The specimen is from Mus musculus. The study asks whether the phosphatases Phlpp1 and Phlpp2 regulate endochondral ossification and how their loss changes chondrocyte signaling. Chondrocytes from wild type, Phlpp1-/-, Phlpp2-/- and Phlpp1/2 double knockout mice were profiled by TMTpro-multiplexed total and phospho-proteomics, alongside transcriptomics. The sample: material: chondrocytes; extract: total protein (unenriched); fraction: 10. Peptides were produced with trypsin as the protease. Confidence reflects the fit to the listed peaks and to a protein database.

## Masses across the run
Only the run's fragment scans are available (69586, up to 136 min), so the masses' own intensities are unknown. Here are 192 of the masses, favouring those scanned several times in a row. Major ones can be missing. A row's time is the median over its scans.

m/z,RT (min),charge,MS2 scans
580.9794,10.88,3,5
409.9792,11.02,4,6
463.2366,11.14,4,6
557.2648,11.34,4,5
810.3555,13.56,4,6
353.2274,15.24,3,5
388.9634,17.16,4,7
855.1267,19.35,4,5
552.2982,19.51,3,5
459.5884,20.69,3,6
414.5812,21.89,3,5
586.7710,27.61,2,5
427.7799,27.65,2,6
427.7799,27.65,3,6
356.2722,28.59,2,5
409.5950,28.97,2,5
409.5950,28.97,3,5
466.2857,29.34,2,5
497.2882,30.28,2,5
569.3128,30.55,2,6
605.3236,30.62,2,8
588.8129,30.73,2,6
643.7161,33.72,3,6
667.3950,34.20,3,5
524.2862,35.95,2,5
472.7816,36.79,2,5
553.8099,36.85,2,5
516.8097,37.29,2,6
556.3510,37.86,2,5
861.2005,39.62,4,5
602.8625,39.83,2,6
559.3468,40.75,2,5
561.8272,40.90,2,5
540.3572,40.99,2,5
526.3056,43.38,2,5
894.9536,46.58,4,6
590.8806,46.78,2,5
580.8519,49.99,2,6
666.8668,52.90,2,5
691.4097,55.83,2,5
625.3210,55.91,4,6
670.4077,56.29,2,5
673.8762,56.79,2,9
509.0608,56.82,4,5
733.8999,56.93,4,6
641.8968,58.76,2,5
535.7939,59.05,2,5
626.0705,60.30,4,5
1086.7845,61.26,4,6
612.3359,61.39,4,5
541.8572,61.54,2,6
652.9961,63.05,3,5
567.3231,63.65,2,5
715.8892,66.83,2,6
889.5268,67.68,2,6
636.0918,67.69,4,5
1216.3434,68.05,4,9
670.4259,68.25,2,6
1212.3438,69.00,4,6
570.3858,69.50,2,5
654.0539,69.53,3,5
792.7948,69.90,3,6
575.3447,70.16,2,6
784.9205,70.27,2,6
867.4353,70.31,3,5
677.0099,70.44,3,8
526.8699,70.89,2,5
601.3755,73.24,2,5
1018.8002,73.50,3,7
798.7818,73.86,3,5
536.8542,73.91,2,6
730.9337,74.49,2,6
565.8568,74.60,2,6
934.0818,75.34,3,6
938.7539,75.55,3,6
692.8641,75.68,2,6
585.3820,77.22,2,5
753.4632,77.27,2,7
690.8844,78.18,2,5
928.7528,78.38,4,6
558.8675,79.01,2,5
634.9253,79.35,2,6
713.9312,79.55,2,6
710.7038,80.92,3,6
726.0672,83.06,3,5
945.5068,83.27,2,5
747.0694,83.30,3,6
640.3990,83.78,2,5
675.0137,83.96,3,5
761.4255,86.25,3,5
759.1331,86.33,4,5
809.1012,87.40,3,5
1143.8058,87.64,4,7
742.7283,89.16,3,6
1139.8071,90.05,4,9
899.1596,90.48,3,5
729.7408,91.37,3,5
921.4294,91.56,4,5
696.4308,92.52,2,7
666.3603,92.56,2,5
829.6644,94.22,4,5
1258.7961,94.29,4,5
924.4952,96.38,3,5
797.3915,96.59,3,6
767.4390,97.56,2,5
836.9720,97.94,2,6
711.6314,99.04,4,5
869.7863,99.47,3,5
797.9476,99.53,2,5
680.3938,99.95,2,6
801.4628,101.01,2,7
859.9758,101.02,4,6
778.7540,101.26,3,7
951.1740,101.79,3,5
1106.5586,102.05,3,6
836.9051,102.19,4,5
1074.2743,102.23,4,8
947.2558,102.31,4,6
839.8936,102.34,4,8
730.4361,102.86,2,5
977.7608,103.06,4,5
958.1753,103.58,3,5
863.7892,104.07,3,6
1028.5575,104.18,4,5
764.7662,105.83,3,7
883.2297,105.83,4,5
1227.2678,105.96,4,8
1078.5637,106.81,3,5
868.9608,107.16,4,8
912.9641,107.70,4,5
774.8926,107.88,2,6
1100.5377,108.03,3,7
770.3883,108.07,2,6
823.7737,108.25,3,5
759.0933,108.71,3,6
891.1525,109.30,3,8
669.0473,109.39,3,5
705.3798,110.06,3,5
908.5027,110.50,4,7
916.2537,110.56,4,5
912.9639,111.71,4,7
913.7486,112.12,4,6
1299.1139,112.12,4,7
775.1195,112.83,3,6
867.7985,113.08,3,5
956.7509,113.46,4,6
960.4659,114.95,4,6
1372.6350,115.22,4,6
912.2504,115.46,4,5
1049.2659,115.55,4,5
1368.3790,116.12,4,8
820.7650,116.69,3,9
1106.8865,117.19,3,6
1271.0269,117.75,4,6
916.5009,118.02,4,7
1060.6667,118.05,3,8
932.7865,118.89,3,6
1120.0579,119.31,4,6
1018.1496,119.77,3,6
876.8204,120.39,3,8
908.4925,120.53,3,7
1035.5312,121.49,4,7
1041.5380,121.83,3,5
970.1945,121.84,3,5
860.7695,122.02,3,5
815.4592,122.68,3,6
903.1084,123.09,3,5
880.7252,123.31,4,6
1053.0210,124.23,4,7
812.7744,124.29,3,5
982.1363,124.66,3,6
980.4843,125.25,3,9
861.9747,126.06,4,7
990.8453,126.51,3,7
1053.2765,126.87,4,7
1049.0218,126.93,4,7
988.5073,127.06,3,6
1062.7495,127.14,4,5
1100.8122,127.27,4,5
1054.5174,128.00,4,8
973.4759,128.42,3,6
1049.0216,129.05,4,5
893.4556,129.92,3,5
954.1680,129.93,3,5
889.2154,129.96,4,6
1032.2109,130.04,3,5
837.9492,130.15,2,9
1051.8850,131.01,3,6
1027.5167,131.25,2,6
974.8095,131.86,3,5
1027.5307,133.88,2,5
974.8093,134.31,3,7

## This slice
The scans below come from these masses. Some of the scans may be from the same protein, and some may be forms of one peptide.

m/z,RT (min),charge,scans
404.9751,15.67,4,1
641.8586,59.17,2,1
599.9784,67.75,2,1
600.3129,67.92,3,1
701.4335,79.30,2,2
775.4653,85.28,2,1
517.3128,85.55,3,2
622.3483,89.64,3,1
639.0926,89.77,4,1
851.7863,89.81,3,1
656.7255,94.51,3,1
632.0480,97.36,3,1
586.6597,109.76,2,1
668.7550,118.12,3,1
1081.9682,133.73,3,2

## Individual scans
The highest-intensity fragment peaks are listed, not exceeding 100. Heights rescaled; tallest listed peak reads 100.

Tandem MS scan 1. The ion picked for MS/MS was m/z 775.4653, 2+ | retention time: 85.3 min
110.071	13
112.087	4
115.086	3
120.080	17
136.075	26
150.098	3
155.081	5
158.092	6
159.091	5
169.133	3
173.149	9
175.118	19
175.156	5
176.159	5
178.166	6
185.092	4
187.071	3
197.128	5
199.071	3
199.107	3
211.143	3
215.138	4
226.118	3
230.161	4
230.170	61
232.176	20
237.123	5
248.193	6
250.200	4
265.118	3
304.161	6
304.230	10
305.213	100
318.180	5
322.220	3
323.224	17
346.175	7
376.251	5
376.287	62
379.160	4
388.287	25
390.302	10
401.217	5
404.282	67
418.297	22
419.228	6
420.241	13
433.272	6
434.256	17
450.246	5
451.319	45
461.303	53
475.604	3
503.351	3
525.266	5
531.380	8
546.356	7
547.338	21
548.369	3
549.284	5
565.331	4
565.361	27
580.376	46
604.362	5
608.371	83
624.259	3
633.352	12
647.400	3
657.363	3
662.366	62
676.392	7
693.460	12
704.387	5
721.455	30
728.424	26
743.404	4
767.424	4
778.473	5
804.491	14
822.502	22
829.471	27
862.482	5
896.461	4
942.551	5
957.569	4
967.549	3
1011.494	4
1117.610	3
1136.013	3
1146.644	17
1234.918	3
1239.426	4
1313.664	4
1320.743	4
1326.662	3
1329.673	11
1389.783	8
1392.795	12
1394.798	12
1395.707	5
Peptide matches:
  (tmtpro)-VGFITYNK(tmtpro), probability 99%
Protein: SEC24 homolog D, COPII coat complex component (Sec24d, Q6NXL1)
Annotated peaks:
  451.319 y1
  565.361 y2
  728.424 y3
  829.471 y4
  942.551 y5
  1146.644 y7
  404.282 b1
  461.303 b2
  608.371 b3
  721.455 b4
  822.502 b5
  804.491 b5-18
  967.549 b6-18
  376.287 a1
  580.376 a3
  693.460 a4
  197.128 int. IT-18
  215.138 int. IT
  237.123 int. TY-28
  265.118 int. TY
  318.180 int. GFI
  379.160 int. TYN
  419.228 int. GFIT
  525.266 int. FITY
  120.080 F immonium
  136.075 Y immonium
  305.213 cleaved tag

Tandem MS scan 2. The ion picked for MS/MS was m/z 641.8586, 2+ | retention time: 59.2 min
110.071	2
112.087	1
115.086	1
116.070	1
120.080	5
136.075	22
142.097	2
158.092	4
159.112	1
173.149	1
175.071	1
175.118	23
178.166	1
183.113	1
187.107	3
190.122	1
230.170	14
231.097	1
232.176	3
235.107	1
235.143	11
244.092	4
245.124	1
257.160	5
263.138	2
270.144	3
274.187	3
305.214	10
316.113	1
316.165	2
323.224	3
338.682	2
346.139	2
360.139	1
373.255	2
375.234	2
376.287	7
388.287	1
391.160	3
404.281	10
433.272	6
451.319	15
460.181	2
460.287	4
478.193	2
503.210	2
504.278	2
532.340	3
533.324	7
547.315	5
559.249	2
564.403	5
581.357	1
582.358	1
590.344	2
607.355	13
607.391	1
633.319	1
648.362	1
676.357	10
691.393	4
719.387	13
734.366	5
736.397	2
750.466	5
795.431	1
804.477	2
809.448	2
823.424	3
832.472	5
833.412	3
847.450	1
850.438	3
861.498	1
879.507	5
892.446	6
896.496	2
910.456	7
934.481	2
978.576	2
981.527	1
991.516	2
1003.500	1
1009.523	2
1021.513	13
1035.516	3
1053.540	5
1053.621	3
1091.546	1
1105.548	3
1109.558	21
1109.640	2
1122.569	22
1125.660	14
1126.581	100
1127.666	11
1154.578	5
Peptide matches:
  (tmtpro)-QNEFSVVR, probability 99%
Protein: Sorting nexin-6 (Snx6, Q6P8X1)
Annotated peaks:
  175.118 y1
  274.187 y2
  373.255 y3
  460.287 y4
  607.355 y5
  736.397 y6
  850.438 y7
  433.272 b1
  547.315 b2
  676.357 b3
  823.424 b4
  910.456 b5
  1009.523 b6
  158.092 y1-17
  257.160 y2-17
  833.412 y7-17
  892.446 b5-18
  991.516 b6-18
  648.362 a3
  795.431 a4
  981.527 a6
  391.160 int. NEF
  478.193 int. NEFS
  112.087 R-17 immonium
  120.080 F immonium
  305.214 cleaved tag

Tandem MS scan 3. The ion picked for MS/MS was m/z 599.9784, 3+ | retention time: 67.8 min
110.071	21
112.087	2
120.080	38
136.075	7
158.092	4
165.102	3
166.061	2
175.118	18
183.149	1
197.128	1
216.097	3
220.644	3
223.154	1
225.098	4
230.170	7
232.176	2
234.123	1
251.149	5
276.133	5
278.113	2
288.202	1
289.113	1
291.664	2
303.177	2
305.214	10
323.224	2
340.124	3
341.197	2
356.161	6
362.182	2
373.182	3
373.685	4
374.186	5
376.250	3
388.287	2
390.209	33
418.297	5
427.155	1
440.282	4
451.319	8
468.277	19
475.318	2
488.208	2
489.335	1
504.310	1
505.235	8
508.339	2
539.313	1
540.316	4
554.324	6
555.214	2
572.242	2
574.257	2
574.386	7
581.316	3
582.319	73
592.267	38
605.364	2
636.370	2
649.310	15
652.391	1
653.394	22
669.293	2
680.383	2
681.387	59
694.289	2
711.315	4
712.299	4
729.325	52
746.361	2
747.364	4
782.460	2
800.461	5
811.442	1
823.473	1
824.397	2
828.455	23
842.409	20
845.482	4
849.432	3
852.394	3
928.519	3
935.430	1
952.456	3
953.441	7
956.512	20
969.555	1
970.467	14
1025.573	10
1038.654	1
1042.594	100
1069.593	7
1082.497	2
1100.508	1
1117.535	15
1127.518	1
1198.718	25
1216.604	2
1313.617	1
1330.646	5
Peptide matches:
  (tmtpro)-YNVFQIHSDSQR, probability 99%
Protein: SEC24 homolog D, COPII coat complex component (Sec24d, Q6NXL1)
Annotated peaks:
  175.118 y1
  303.177 y2
  390.209 y3
  505.235 y4
  592.267 y5
  729.325 y6
  842.409 y7
  970.467 y8
  1117.535 y9
  1216.604 y10
  1330.646 y11
  468.277 b1
  582.319 b2
  681.387 b3
  828.455 b4
  956.512 b5
  1069.593 b6
  158.092 y1-17
  373.182 y3-17
  488.208 y4-17
  574.257 y5-18
  711.315 y6-18
  712.299 y6-17
  356.161 y6-18(2+)
  824.397 y7-18
  952.456 y8-18
  953.441 y8-17
  1100.508 y9-17
  1313.617 y11-17
  440.282 a1
  554.324 a2
  653.394 a3
  800.461 a4
  928.519 a5
  216.097 int. SQ
  223.154 int. IH-28
  225.098 int. HS
  251.149 int. IH
  276.133 int. FQ
  340.124 int. HSD
  427.155 int. HSDS
  110.071 H immonium
  112.087 R-17 immonium
  120.080 F immonium
  136.075 Y immonium
  305.214 cleaved tag

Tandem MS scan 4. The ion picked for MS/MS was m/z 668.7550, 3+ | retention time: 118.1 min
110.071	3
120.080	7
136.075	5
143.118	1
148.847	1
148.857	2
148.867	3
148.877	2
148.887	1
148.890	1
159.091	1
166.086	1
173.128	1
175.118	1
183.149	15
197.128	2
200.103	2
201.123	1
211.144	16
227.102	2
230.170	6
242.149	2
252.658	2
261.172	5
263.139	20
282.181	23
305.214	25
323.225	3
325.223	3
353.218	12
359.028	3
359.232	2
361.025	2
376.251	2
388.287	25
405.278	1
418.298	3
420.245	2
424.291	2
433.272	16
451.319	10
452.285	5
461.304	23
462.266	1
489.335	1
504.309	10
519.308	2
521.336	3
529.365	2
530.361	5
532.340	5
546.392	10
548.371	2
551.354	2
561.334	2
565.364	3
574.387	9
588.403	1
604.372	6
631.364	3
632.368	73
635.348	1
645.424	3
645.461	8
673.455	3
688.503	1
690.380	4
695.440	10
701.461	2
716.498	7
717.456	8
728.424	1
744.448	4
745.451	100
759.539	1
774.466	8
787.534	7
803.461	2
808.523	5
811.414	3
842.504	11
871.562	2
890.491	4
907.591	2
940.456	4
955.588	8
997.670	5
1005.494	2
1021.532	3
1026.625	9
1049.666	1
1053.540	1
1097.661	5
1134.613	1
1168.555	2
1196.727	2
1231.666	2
Peptide matches:
  (tmtpro)-QAQIPLAAVIK(tmtpro)PF, probability 99%
Protein: SEC24 homolog D, COPII coat complex component (Sec24d, Q6NXL1)
Annotated peaks:
  166.086 y1
  263.139 y2
  695.440 y3
  808.523 y4
  907.591 y5
  1049.666 y7
  433.272 b1
  504.309 b2
  632.368 b3
  745.451 b4
  842.504 b5
  955.588 b6
  1026.625 b7
  1097.661 b8
  1196.727 b9
  871.562 b11(2+)
  728.424 b4-17
  405.278 a1
  604.372 a3
  717.456 a4
  183.149 int. IP-28
  200.103 int. AQ
  211.144 int. IP
  242.149 int. QI
  282.181 int. PLA
  353.218 int. PLAA
  452.285 int. QIPL
  530.361 int. K(tmtpro)P
  546.392 int. IK(tmtpro)
  645.461 int. VIK(tmtpro)
  716.498 int. AVIK(tmtpro)
  120.080 F immonium
  305.214 cleaved tag

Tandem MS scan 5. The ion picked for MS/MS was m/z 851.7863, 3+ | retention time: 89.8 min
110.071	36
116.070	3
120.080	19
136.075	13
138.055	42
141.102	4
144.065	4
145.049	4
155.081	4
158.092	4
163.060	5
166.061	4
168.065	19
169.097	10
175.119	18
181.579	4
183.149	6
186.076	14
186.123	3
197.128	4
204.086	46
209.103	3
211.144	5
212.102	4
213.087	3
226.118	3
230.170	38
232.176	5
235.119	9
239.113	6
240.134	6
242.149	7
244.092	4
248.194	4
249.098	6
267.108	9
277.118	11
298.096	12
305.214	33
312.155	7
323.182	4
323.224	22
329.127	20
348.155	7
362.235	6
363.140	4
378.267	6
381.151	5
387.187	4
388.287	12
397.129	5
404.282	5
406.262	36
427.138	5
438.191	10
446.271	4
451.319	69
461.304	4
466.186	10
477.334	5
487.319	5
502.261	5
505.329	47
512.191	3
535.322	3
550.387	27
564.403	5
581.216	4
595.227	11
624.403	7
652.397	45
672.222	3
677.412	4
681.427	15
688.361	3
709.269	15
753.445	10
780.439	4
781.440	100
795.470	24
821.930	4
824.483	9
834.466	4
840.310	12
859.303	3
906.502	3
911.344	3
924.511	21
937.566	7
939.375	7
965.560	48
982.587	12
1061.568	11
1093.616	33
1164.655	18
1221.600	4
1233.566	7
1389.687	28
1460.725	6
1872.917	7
Peptide matches:
  (tmtpro)-TVFEALQAPAC(cam)HENMVK(tmtpro), probability 99%
Protein: AP-2 complex subunit alpha-1 (Ap2a1, P17426)
Annotated peaks:
  451.319 y1
  550.387 y2
  681.427 y3
  795.470 y4
  924.511 y5
  1061.568 y6
  1221.600 y7
  1389.687 y9
  1460.725 y10
  406.262 b1
  505.329 b2
  652.397 b3
  781.440 b4
  965.560 b6
  1093.616 b7
  1164.655 b8
  1872.917 b14
  906.502 y5-18
  487.319 b2-18
  834.466 b5-18
  378.267 a1
  477.334 a2
  624.403 a3
  753.445 a4
  937.566 a6
  141.102 int. AP-28
  169.097 int. AP
  239.113 int. HE-28
  240.134 int. APA
  242.149 int. LQ
  244.092 int. EN
  249.098 int. HE-18
  267.108 int. HE
  277.118 int. FE
  298.096 int. C(cam)H
  329.127 int. PAC(cam)
  348.155 int. FEA
  363.140 int. HEN-18
  381.151 int. HEN
  427.138 int. C(cam)HE
  466.186 int. PAC(cam)H
  512.191 int. HENM
  595.227 int. PAC(cam)HE
  709.269 int. PAC(cam)HEN
  110.071 H immonium
  120.080 F immonium
  305.214 cleaved tag

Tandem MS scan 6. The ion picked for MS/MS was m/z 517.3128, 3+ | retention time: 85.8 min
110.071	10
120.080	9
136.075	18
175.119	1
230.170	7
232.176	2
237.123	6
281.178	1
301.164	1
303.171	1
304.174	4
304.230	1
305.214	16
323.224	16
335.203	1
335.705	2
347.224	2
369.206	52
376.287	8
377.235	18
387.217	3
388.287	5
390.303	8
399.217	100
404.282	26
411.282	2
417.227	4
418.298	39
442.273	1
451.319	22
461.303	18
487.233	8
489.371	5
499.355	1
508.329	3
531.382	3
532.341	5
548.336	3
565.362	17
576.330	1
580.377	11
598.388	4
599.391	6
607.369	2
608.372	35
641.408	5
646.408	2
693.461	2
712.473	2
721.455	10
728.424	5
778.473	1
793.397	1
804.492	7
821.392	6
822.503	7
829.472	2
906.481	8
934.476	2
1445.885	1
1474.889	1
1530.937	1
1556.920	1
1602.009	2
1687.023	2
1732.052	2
The same neutral mass as scan 1, in a different charge state. Shared peaks include that scan's b2, b3, b4, b5, y1, y2, y3 and y4.
Peptide matches:
  (tmtpro)-VGFITYNK(tmtpro), probability 99%
Protein: SEC24 homolog D, COPII coat complex component (Sec24d, Q6NXL1)
Annotated peaks:
  451.319 y1
  565.362 y2
  728.424 y3
  829.472 y4
  404.282 b1
  461.303 b2
  608.372 b3
  721.455 b4
  822.503 b5
  548.336 y2-17
  804.492 b5-18
  376.287 a1
  580.377 a3
  693.461 a4
  120.080 F immonium
  136.075 Y immonium
  305.214 cleaved tag

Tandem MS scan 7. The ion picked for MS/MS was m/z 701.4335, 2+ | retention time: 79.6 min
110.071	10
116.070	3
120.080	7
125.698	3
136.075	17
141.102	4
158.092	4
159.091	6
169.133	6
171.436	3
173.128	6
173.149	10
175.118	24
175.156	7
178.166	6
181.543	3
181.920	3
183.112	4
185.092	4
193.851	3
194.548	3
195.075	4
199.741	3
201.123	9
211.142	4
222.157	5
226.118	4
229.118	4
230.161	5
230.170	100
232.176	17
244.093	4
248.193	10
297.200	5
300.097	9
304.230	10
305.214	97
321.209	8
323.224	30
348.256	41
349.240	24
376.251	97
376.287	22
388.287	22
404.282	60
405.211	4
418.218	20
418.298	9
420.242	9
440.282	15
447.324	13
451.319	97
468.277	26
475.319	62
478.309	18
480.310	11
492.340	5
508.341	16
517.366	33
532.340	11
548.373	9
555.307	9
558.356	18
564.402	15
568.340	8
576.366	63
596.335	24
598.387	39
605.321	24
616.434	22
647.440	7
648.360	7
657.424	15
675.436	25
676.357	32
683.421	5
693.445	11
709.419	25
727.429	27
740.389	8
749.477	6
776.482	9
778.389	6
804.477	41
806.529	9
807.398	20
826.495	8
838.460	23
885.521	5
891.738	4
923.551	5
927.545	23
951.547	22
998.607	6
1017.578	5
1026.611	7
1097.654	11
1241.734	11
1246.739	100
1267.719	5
Peptide matches:
  (tmtpro)-AVTVEFK(tmtpro), probability 99%
Protein: SEC24 homolog D, COPII coat complex component (Sec24d, Q6NXL1)
Annotated peaks:
  451.319 y1
  598.387 y2
  727.429 y3
  826.495 y4
  927.545 y5
  1026.611 y6
  376.251 b1
  475.319 b2
  576.366 b3
  675.436 b4
  804.477 b5
  951.547 b6
  709.419 y3-18
  558.356 b3-18
  657.424 b4-18
  348.256 a1
  447.324 a2
  548.373 a3
  647.440 a4
  776.482 a5
  923.551 a6
  120.080 F immonium
  305.214 cleaved tag

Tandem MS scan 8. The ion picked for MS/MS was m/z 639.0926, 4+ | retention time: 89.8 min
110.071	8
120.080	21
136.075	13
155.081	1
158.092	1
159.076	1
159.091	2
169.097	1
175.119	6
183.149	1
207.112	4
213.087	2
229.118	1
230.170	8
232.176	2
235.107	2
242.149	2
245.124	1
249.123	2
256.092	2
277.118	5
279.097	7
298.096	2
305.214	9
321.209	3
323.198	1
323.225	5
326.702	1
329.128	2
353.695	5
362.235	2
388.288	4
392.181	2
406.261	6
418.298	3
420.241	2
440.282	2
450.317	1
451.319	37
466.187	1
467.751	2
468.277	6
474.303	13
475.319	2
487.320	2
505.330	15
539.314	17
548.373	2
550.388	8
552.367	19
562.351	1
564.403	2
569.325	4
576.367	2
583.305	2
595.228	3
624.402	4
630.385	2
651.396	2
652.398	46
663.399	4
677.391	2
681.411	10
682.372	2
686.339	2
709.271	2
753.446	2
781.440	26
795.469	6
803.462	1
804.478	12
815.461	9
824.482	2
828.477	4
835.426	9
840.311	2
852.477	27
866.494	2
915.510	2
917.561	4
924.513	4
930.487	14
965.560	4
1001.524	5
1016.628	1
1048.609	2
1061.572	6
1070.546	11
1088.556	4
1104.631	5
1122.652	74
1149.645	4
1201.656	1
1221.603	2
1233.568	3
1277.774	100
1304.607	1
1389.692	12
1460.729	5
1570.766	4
Same neutral mass as scan 5, in a different charge state and at about the same time. Recurring here: scan 5's y1, y2, y4, y5, y6, y7, y9 and y10.
Peptide matches:
  (tmtpro)-TVFEALQAPAC(cam)HENMVK(tmtpro), probability 99%
Protein: AP-2 complex subunit alpha-1 (Ap2a1, P17426)
Annotated peaks:
  451.319 y1
  550.388 y2
  795.469 y4
  924.513 y5
  1061.572 y6
  1221.603 y7
  1389.692 y9
  1460.729 y10
  406.261 b1
  505.330 b2
  652.398 b3
  781.440 b4
  852.477 b5
  965.560 b6
  686.339 y9-18(2+)
  1570.766 y11-18
  487.320 b2-18
  624.402 a3
  753.446 a4
  824.482 a5
  329.128 int. PAC(cam)
  466.187 int. PAC(cam)H
  595.228 int. PAC(cam)HE
  709.271 int. PAC(cam)HEN
  110.071 H immonium
  120.080 F immonium
  305.214 cleaved tag

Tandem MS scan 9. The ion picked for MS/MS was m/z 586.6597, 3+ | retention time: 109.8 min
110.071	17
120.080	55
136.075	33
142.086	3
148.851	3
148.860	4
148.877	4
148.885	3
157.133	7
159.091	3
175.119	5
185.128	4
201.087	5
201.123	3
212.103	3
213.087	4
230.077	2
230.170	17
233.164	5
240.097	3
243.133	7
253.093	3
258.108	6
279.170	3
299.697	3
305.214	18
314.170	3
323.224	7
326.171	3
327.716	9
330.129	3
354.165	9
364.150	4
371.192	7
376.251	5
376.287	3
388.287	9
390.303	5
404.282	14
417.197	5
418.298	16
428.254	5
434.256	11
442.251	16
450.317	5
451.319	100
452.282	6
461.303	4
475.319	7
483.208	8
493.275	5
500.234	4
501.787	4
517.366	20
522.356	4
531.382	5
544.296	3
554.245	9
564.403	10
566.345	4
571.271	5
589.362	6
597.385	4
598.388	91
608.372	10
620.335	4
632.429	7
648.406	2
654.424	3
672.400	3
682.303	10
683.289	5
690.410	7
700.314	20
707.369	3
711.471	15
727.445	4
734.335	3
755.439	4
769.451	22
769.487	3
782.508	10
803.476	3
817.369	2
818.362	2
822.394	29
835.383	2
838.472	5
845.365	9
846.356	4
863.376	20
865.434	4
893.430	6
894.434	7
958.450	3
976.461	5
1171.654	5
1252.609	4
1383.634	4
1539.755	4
Peptide matches:
  QELEAEYLAIFK(tmtpro), probability 99%
Protein: Sorting nexin-6 (Snx6, Q6P8X1) (or a close relative)
Annotated peaks:
  451.319 y1
  598.388 y2
  299.697 y2(2+)
  711.471 y3
  782.508 y4
  258.108 b2
  371.192 b3
  500.234 b4
  571.271 b5
  700.314 b6
  863.376 b7
  976.461 b8
  240.097 b2-18
  354.165 b3-17
  483.208 b4-17
  554.245 b5-17
  682.303 b6-18
  683.289 b6-17
  845.365 b7-18
  846.356 b7-17
  958.450 b8-18
  835.383 a7
  157.133 int. LA-28
  185.128 int. LA
  201.087 int. EA
  243.133 int. EL
  314.170 int. LEA
  330.129 int. EAE
  364.150 int. AEY
  120.080 F immonium
  136.075 Y immonium
  305.214 cleaved tag

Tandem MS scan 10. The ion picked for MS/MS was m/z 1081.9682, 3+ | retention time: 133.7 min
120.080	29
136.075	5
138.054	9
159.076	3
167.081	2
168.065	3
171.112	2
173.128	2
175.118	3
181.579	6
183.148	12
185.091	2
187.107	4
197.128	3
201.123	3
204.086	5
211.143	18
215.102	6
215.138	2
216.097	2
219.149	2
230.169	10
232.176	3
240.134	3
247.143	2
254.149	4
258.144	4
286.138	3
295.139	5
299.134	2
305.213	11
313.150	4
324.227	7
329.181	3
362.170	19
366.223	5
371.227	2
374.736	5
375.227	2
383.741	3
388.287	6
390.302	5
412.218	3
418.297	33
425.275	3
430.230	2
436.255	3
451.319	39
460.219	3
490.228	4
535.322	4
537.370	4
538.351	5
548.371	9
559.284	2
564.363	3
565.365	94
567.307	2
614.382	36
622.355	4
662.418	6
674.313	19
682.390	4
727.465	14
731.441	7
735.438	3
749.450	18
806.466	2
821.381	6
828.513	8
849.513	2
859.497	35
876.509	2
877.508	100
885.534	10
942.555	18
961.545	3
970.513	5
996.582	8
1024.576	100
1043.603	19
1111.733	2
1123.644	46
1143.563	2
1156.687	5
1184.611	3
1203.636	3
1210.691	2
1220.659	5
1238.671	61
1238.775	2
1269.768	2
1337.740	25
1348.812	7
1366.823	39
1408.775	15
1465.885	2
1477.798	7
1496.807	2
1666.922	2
Peptide matches:
  (tmtpro)-LFPSQFVDVASLGLVPLLTGGTLYK(tmtpro), probability 99%
Protein: SEC24 homolog D, COPII coat complex component (Sec24d, Q6NXL1)
Annotated peaks:
  451.319 y1
  614.382 y2
  727.465 y3
  828.513 y4
  885.534 y5
  942.555 y6
  1043.603 y7
  1156.687 y8
  1269.768 y9
  1366.823 y10
  1465.885 y11
  418.297 b1
  565.365 b2
  662.418 b3
  749.450 b4
  877.508 b5
  1024.576 b6
  1123.644 b7
  1238.671 b8
  1337.740 b9
  1408.775 b10
  1348.812 y10-18
  731.441 b4-18
  859.497 b5-18
  1220.659 b8-18
  1477.798 b11-18
  390.302 a1
  537.370 a2
  849.513 a5
  996.582 a6
  159.076 int. AS
  167.081 int. PS-18
  171.112 int. VA
  173.128 int. SL-28
  183.148 int. PL-28
  185.091 int. PS
  187.107 int. VD-28
  197.128 int. VP
  201.123 int. SL
  211.143 int. PL
  215.102 int. VD
  215.138 int. LT
  216.097 int. SQ
  219.149 int. FV-28
  240.134 int. VAS-18
  247.143 int. FV
  258.144 int. VAS
  286.138 int. DVA
  295.139 int. PSQ-18
  313.150 int. PSQ
  324.227 int. PLL
  329.181 int. ASLG
  362.170 int. FVD
  371.227 int. VASL
  425.275 int. PLLT
  460.219 int. FPSQ
  490.228 int. QFVD
  559.284 int. PSQFV
  674.313 int. PSQFVD
  120.080 F immonium
  136.075 Y immonium
  305.213 cleaved tag

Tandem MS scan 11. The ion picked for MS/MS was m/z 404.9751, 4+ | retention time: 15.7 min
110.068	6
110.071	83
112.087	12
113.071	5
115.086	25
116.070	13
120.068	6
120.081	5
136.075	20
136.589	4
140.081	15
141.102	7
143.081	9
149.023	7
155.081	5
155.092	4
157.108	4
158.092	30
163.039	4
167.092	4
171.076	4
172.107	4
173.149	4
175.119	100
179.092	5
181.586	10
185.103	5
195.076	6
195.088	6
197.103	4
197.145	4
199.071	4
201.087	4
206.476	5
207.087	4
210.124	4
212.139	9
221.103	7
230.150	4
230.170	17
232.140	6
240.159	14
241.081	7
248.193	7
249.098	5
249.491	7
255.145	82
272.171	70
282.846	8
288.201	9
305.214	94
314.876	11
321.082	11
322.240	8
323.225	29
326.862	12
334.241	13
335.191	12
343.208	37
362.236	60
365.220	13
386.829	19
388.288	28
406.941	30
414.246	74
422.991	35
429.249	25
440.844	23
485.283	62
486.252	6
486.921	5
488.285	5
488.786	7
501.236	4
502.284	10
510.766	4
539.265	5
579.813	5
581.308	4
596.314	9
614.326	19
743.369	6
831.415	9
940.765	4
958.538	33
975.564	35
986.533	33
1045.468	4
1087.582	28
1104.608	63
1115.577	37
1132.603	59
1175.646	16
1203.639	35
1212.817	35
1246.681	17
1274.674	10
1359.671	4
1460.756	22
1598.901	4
Peptide matches:
  (tmtpro)-RREQEEAAAPR, probability 99%
Protein: Exocyst complex component 8 (Exoc8, Q6PGF7)
Annotated peaks:
  175.119 y1
  272.171 y2
  136.589 y2(2+)
  343.208 y3
  172.107 y3(2+)
  414.246 y4
  485.283 y5
  614.326 y6
  743.369 y7
  206.476 b2(3+)
  249.491 b3(3+)
  502.284 b5(2+)
  335.191 b5(3+)
  1132.603 b6
  1203.639 b7
  1274.674 b8
  157.108 y1-18
  158.092 y1-17
  255.145 y2-17
  596.314 y6-18
  365.220 b3-17(2+)
  429.249 b4-17(2+)
  986.533 b5-17
  1115.577 b6-17
  1104.608 a6
  1175.646 a7
  1246.681 a8
  115.086 int. AA-28
  143.081 int. AA
  201.087 int. EA
  112.087 R-17 immonium
  305.214 cleaved tag

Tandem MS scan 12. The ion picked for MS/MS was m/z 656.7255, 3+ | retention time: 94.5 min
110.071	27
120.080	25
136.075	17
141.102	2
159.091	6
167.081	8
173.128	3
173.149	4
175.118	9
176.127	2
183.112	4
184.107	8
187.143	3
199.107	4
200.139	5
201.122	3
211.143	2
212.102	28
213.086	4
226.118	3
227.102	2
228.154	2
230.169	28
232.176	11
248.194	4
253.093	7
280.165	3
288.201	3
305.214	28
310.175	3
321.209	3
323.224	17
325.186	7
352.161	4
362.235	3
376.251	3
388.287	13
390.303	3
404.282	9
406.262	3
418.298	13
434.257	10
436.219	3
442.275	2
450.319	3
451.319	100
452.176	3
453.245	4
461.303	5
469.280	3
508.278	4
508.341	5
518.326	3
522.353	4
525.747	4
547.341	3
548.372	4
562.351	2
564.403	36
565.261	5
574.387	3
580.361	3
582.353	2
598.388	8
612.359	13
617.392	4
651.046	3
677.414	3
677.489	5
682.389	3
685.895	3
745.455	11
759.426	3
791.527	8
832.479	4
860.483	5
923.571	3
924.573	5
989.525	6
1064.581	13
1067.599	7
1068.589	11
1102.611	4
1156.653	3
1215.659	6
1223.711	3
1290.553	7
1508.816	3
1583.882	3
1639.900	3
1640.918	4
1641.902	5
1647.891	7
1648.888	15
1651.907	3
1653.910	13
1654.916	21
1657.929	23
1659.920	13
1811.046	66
Peptide matches:
  (tmtpro)-EK(tmtpro)LEDFFK(tmtpro), probability 99%
Protein: Sorting nexin-6 (Snx6, Q6P8X1)
Annotated peaks:
  451.319 y1
  598.388 y2
  745.455 y3
  860.483 y4
  989.525 y5
  1102.611 y6
  434.257 b1
  1223.711 b5
  612.359 b5(2+)
  685.895 b6(2+)
  759.426 b7(2+)
  406.262 a1
  651.046 precursor-17(3+)
  120.080 F immonium
  305.214 cleaved tag

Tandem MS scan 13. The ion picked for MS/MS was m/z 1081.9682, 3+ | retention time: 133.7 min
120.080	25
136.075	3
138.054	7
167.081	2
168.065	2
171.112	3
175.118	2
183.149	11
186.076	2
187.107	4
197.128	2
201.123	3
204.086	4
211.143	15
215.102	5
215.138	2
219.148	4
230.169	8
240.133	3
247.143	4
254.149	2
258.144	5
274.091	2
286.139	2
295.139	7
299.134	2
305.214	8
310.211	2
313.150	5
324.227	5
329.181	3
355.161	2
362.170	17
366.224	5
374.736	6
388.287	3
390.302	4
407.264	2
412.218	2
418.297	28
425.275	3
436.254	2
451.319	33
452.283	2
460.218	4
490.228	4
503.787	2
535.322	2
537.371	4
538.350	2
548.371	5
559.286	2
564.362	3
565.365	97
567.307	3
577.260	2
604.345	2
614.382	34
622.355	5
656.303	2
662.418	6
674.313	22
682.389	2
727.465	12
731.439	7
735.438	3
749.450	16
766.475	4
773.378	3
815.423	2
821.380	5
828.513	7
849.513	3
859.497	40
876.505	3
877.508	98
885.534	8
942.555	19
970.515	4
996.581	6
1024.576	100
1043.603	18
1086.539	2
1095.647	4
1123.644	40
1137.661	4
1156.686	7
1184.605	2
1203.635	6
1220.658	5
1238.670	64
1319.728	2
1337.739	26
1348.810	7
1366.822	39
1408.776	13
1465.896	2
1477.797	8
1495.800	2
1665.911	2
The same precursor as scan 10 and at about the same time. Shared peaks include scan 10's y3, y4, y5, y6, y7, y8, y10 and y11.
Peptide matches:
  (tmtpro)-LFPSQFVDVASLGLVPLLTGGTLYK(tmtpro), probability 99%
Protein: SEC24 homolog D, COPII coat complex component (Sec24d, Q6NXL1)
Annotated peaks:
  451.319 y1
  614.382 y2
  727.465 y3
  828.513 y4
  885.534 y5
  942.555 y6
  1043.603 y7
  1156.686 y8
  1366.822 y10
  1465.896 y11
  418.297 b1
  565.365 b2
  662.418 b3
  749.450 b4
  877.508 b5
  1024.576 b6
  1123.644 b7
  1238.670 b8
  1337.739 b9
  1408.776 b10
  1495.800 b11
  1665.911 b13
  1348.810 y10-18
  731.439 b4-18
  859.497 b5-18
  1220.658 b8-18
  1319.728 b9-18
  1477.797 b11-18
  390.302 a1
  537.371 a2
  849.513 a5
  996.581 a6
  1095.647 a7
  171.112 int. VA
  183.149 int. PL-28
  187.107 int. VD-28
  197.128 int. VP
  201.123 int. SL
  211.143 int. PL
  215.102 int. VD
  215.138 int. LT
  219.148 int. FV-28
  240.133 int. VAS-18
  247.143 int. FV
  258.144 int. VAS
  286.139 int. DVA
  295.139 int. PSQ-18
  310.211 int. LVP
  313.150 int. PSQ
  324.227 int. PLL
  329.181 int. ASLG
  362.170 int. FVD
  425.275 int. PLLT
  460.218 int. FPSQ
  490.228 int. QFVD
  559.286 int. PSQFV
  674.313 int. PSQFVD
  120.080 F immonium
  136.075 Y immonium
  305.214 cleaved tag

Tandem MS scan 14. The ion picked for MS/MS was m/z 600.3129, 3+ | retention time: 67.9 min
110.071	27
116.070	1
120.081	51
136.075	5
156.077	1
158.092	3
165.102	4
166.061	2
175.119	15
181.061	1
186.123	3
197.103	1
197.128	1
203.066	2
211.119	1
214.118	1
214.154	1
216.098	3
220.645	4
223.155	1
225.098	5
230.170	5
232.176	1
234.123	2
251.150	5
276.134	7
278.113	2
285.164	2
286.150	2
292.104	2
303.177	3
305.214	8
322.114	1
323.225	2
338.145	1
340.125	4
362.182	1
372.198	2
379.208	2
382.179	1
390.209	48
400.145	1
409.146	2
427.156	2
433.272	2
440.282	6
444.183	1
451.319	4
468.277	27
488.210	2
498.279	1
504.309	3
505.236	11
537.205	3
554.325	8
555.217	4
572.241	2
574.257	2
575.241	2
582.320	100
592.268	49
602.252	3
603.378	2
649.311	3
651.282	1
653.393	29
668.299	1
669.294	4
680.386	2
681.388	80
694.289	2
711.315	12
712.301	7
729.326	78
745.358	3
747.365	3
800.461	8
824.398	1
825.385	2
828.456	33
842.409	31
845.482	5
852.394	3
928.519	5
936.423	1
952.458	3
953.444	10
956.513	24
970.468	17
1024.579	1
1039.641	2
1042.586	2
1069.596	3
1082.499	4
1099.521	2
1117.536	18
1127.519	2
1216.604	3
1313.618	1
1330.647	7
Peptide matches:
  (tmtpro)-YNVFQIHSDSQR via the M+1 peak, probability 99%
Protein: SEC24 homolog D, COPII coat complex component (Sec24d, Q6NXL1)
Annotated peaks:
  175.119 y1
  303.177 y2
  390.209 y3
  505.236 y4
  592.268 y5
  729.326 y6
  842.409 y7
  970.468 y8
  1117.536 y9
  1216.604 y10
  1330.647 y11
  468.277 b1
  582.320 b2
  681.388 b3
  828.456 b4
  956.513 b5
  1069.596 b6
  158.092 y1-17
  285.164 y2-18
  286.150 y2-17
  372.198 y3-18
  488.210 y4-17
  574.257 y5-18
  575.241 y5-17
  711.315 y6-18
  712.301 y6-17
  824.398 y7-18
  825.385 y7-17
  952.458 y8-18
  953.444 y8-17
  1099.521 y9-18
  1313.618 y11-17
  440.282 a1
  554.325 a2
  653.393 a3
  800.461 a4
  928.519 a5
  186.123 int. NV-28
  197.103 int. HS-28
  203.066 int. SD
  214.118 int. NV
  216.098 int. SQ
  223.155 int. IH-28
  225.098 int. HS
  251.150 int. IH
  276.134 int. FQ
  322.114 int. HSD-18
  340.125 int. HSD
  379.208 int. QIH
  427.156 int. HSDS
  110.071 H immonium
  120.081 F immonium
  136.075 Y immonium
  305.214 cleaved tag

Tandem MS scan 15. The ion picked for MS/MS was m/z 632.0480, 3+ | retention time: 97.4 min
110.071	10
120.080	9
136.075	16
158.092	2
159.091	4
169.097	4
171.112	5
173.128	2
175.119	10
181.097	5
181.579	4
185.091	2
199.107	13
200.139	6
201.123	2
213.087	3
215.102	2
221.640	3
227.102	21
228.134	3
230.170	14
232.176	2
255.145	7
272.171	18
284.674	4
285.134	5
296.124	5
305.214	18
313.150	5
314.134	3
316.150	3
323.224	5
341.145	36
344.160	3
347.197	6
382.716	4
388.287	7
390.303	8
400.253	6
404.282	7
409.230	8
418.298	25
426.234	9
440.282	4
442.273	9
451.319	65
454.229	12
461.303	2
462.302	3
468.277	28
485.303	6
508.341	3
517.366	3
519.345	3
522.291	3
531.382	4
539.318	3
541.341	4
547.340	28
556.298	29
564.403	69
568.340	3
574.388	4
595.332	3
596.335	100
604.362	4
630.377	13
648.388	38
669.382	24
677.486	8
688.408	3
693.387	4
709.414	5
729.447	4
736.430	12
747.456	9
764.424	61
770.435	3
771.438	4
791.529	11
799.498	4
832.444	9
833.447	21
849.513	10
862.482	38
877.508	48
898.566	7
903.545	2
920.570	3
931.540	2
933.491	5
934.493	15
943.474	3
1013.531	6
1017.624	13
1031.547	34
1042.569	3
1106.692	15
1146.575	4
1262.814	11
Peptide matches:
  (tmtpro)-YQPALPENILK(tmtpro), probability 99%
Protein: Glycoprotein-N-acetylgalactosamine 3-beta-galactosyltransferase 1 (C1galt1, Q9JJ06)
Annotated peaks:
  451.319 y1
  564.403 y2
  677.486 y3
  791.529 y4
  920.570 y5
  1017.624 y6
  468.277 b1
  596.335 b2
  693.387 b3
  764.424 b4
  877.508 b5
  903.545 y5-17
  440.282 a1
  568.340 a2
  736.430 a4
  849.513 a5
  341.145 int. PEN
  454.229 int. LPEN
  136.075 Y immonium
  305.214 cleaved tag

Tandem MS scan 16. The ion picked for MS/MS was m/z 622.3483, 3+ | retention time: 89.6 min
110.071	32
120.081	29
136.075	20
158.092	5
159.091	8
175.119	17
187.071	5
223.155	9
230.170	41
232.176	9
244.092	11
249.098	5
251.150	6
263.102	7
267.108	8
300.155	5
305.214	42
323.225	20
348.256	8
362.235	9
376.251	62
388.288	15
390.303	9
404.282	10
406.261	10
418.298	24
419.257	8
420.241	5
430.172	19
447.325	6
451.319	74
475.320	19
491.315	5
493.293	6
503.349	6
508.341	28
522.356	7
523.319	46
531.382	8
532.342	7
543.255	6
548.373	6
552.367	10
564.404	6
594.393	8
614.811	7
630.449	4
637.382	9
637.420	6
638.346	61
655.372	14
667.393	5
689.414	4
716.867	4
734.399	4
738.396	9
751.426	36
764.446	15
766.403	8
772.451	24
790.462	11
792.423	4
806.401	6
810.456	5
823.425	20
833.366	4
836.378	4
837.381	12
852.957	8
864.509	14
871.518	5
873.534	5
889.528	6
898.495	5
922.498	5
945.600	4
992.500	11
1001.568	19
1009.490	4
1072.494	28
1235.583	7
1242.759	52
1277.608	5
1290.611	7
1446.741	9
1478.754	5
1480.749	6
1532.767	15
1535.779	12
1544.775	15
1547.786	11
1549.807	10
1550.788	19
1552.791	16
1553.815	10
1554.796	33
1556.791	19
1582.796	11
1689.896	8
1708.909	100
Peptide matches:
  (tmtpro)-ILVAGDSMDSVK(tmtpro) plus a sodium ion in place of a proton (+21.982 Da), site not determined, probability 40%
Protein: AP-2 complex subunit alpha-1 (Ap2a1, P17426), if the peptide is right
Annotated peaks:
  451.319 y1
  637.420 y3
  992.500 y6
  1235.583 y9
  418.298 b1
  531.382 b2
  630.449 b3
  873.534 b6
  390.303 a1
  305.214 cleaved tag

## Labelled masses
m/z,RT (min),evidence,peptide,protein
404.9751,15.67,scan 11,(tmtpro)-RREQEEAAAPR,Exoc8
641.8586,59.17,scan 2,(tmtpro)-QNEFSVVR,Snx6
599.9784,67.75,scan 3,(tmtpro)-YNVFQIHSDSQR,Sec24d
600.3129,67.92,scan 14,(tmtpro)-YNVFQIHSDSQR via the M+1 peak,Sec24d
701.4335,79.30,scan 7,(tmtpro)-AVTVEFK(tmtpro),Sec24d
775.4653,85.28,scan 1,(tmtpro)-VGFITYNK(tmtpro),Sec24d
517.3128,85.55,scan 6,(tmtpro)-VGFITYNK(tmtpro),Sec24d
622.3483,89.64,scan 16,"(tmtpro)-ILVAGDSMDSVK(tmtpro), carrying a sodium ion in place of a proton (+21.982 Da) at an undetermined site (only a guess)","Ap2a1, if the peptide is right"
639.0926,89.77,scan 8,(tmtpro)-TVFEALQAPAC(cam)HENMVK(tmtpro),Ap2a1
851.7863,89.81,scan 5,(tmtpro)-TVFEALQAPAC(cam)HENMVK(tmtpro),Ap2a1
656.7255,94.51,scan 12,(tmtpro)-EK(tmtpro)LEDFFK(tmtpro),Snx6
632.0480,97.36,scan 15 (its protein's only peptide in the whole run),(tmtpro)-YQPALPENILK(tmtpro),C1galt1 (rests on one peptide)
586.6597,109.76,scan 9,QELEAEYLAIFK(tmtpro),Snx6 (or a close relative)
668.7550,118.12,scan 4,(tmtpro)-QAQIPLAAVIK(tmtpro)PF,Sec24d
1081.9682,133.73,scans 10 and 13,(tmtpro)-LFPSQFVDVASLGLVPLLTGGTLYK(tmtpro),Sec24d

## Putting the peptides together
- Scans 1, 3, 4, 6, 7, 10, 13 and 14: 5 peptides of SEC24 homolog D, COPII coat complex component (Sec24d, Q6NXL1). These scans cover residues 328-340, 485-492, 636-672 and 726-732 of its 1032 residues.
- Scans 2, 9 and 12: 3 peptides of Sorting nexin-6 (Snx6, Q6P8X1). These scans cover residues 61-68, 127-138 and 182-189 of its 406 residues. 1 of the peptides could also come from a close relative.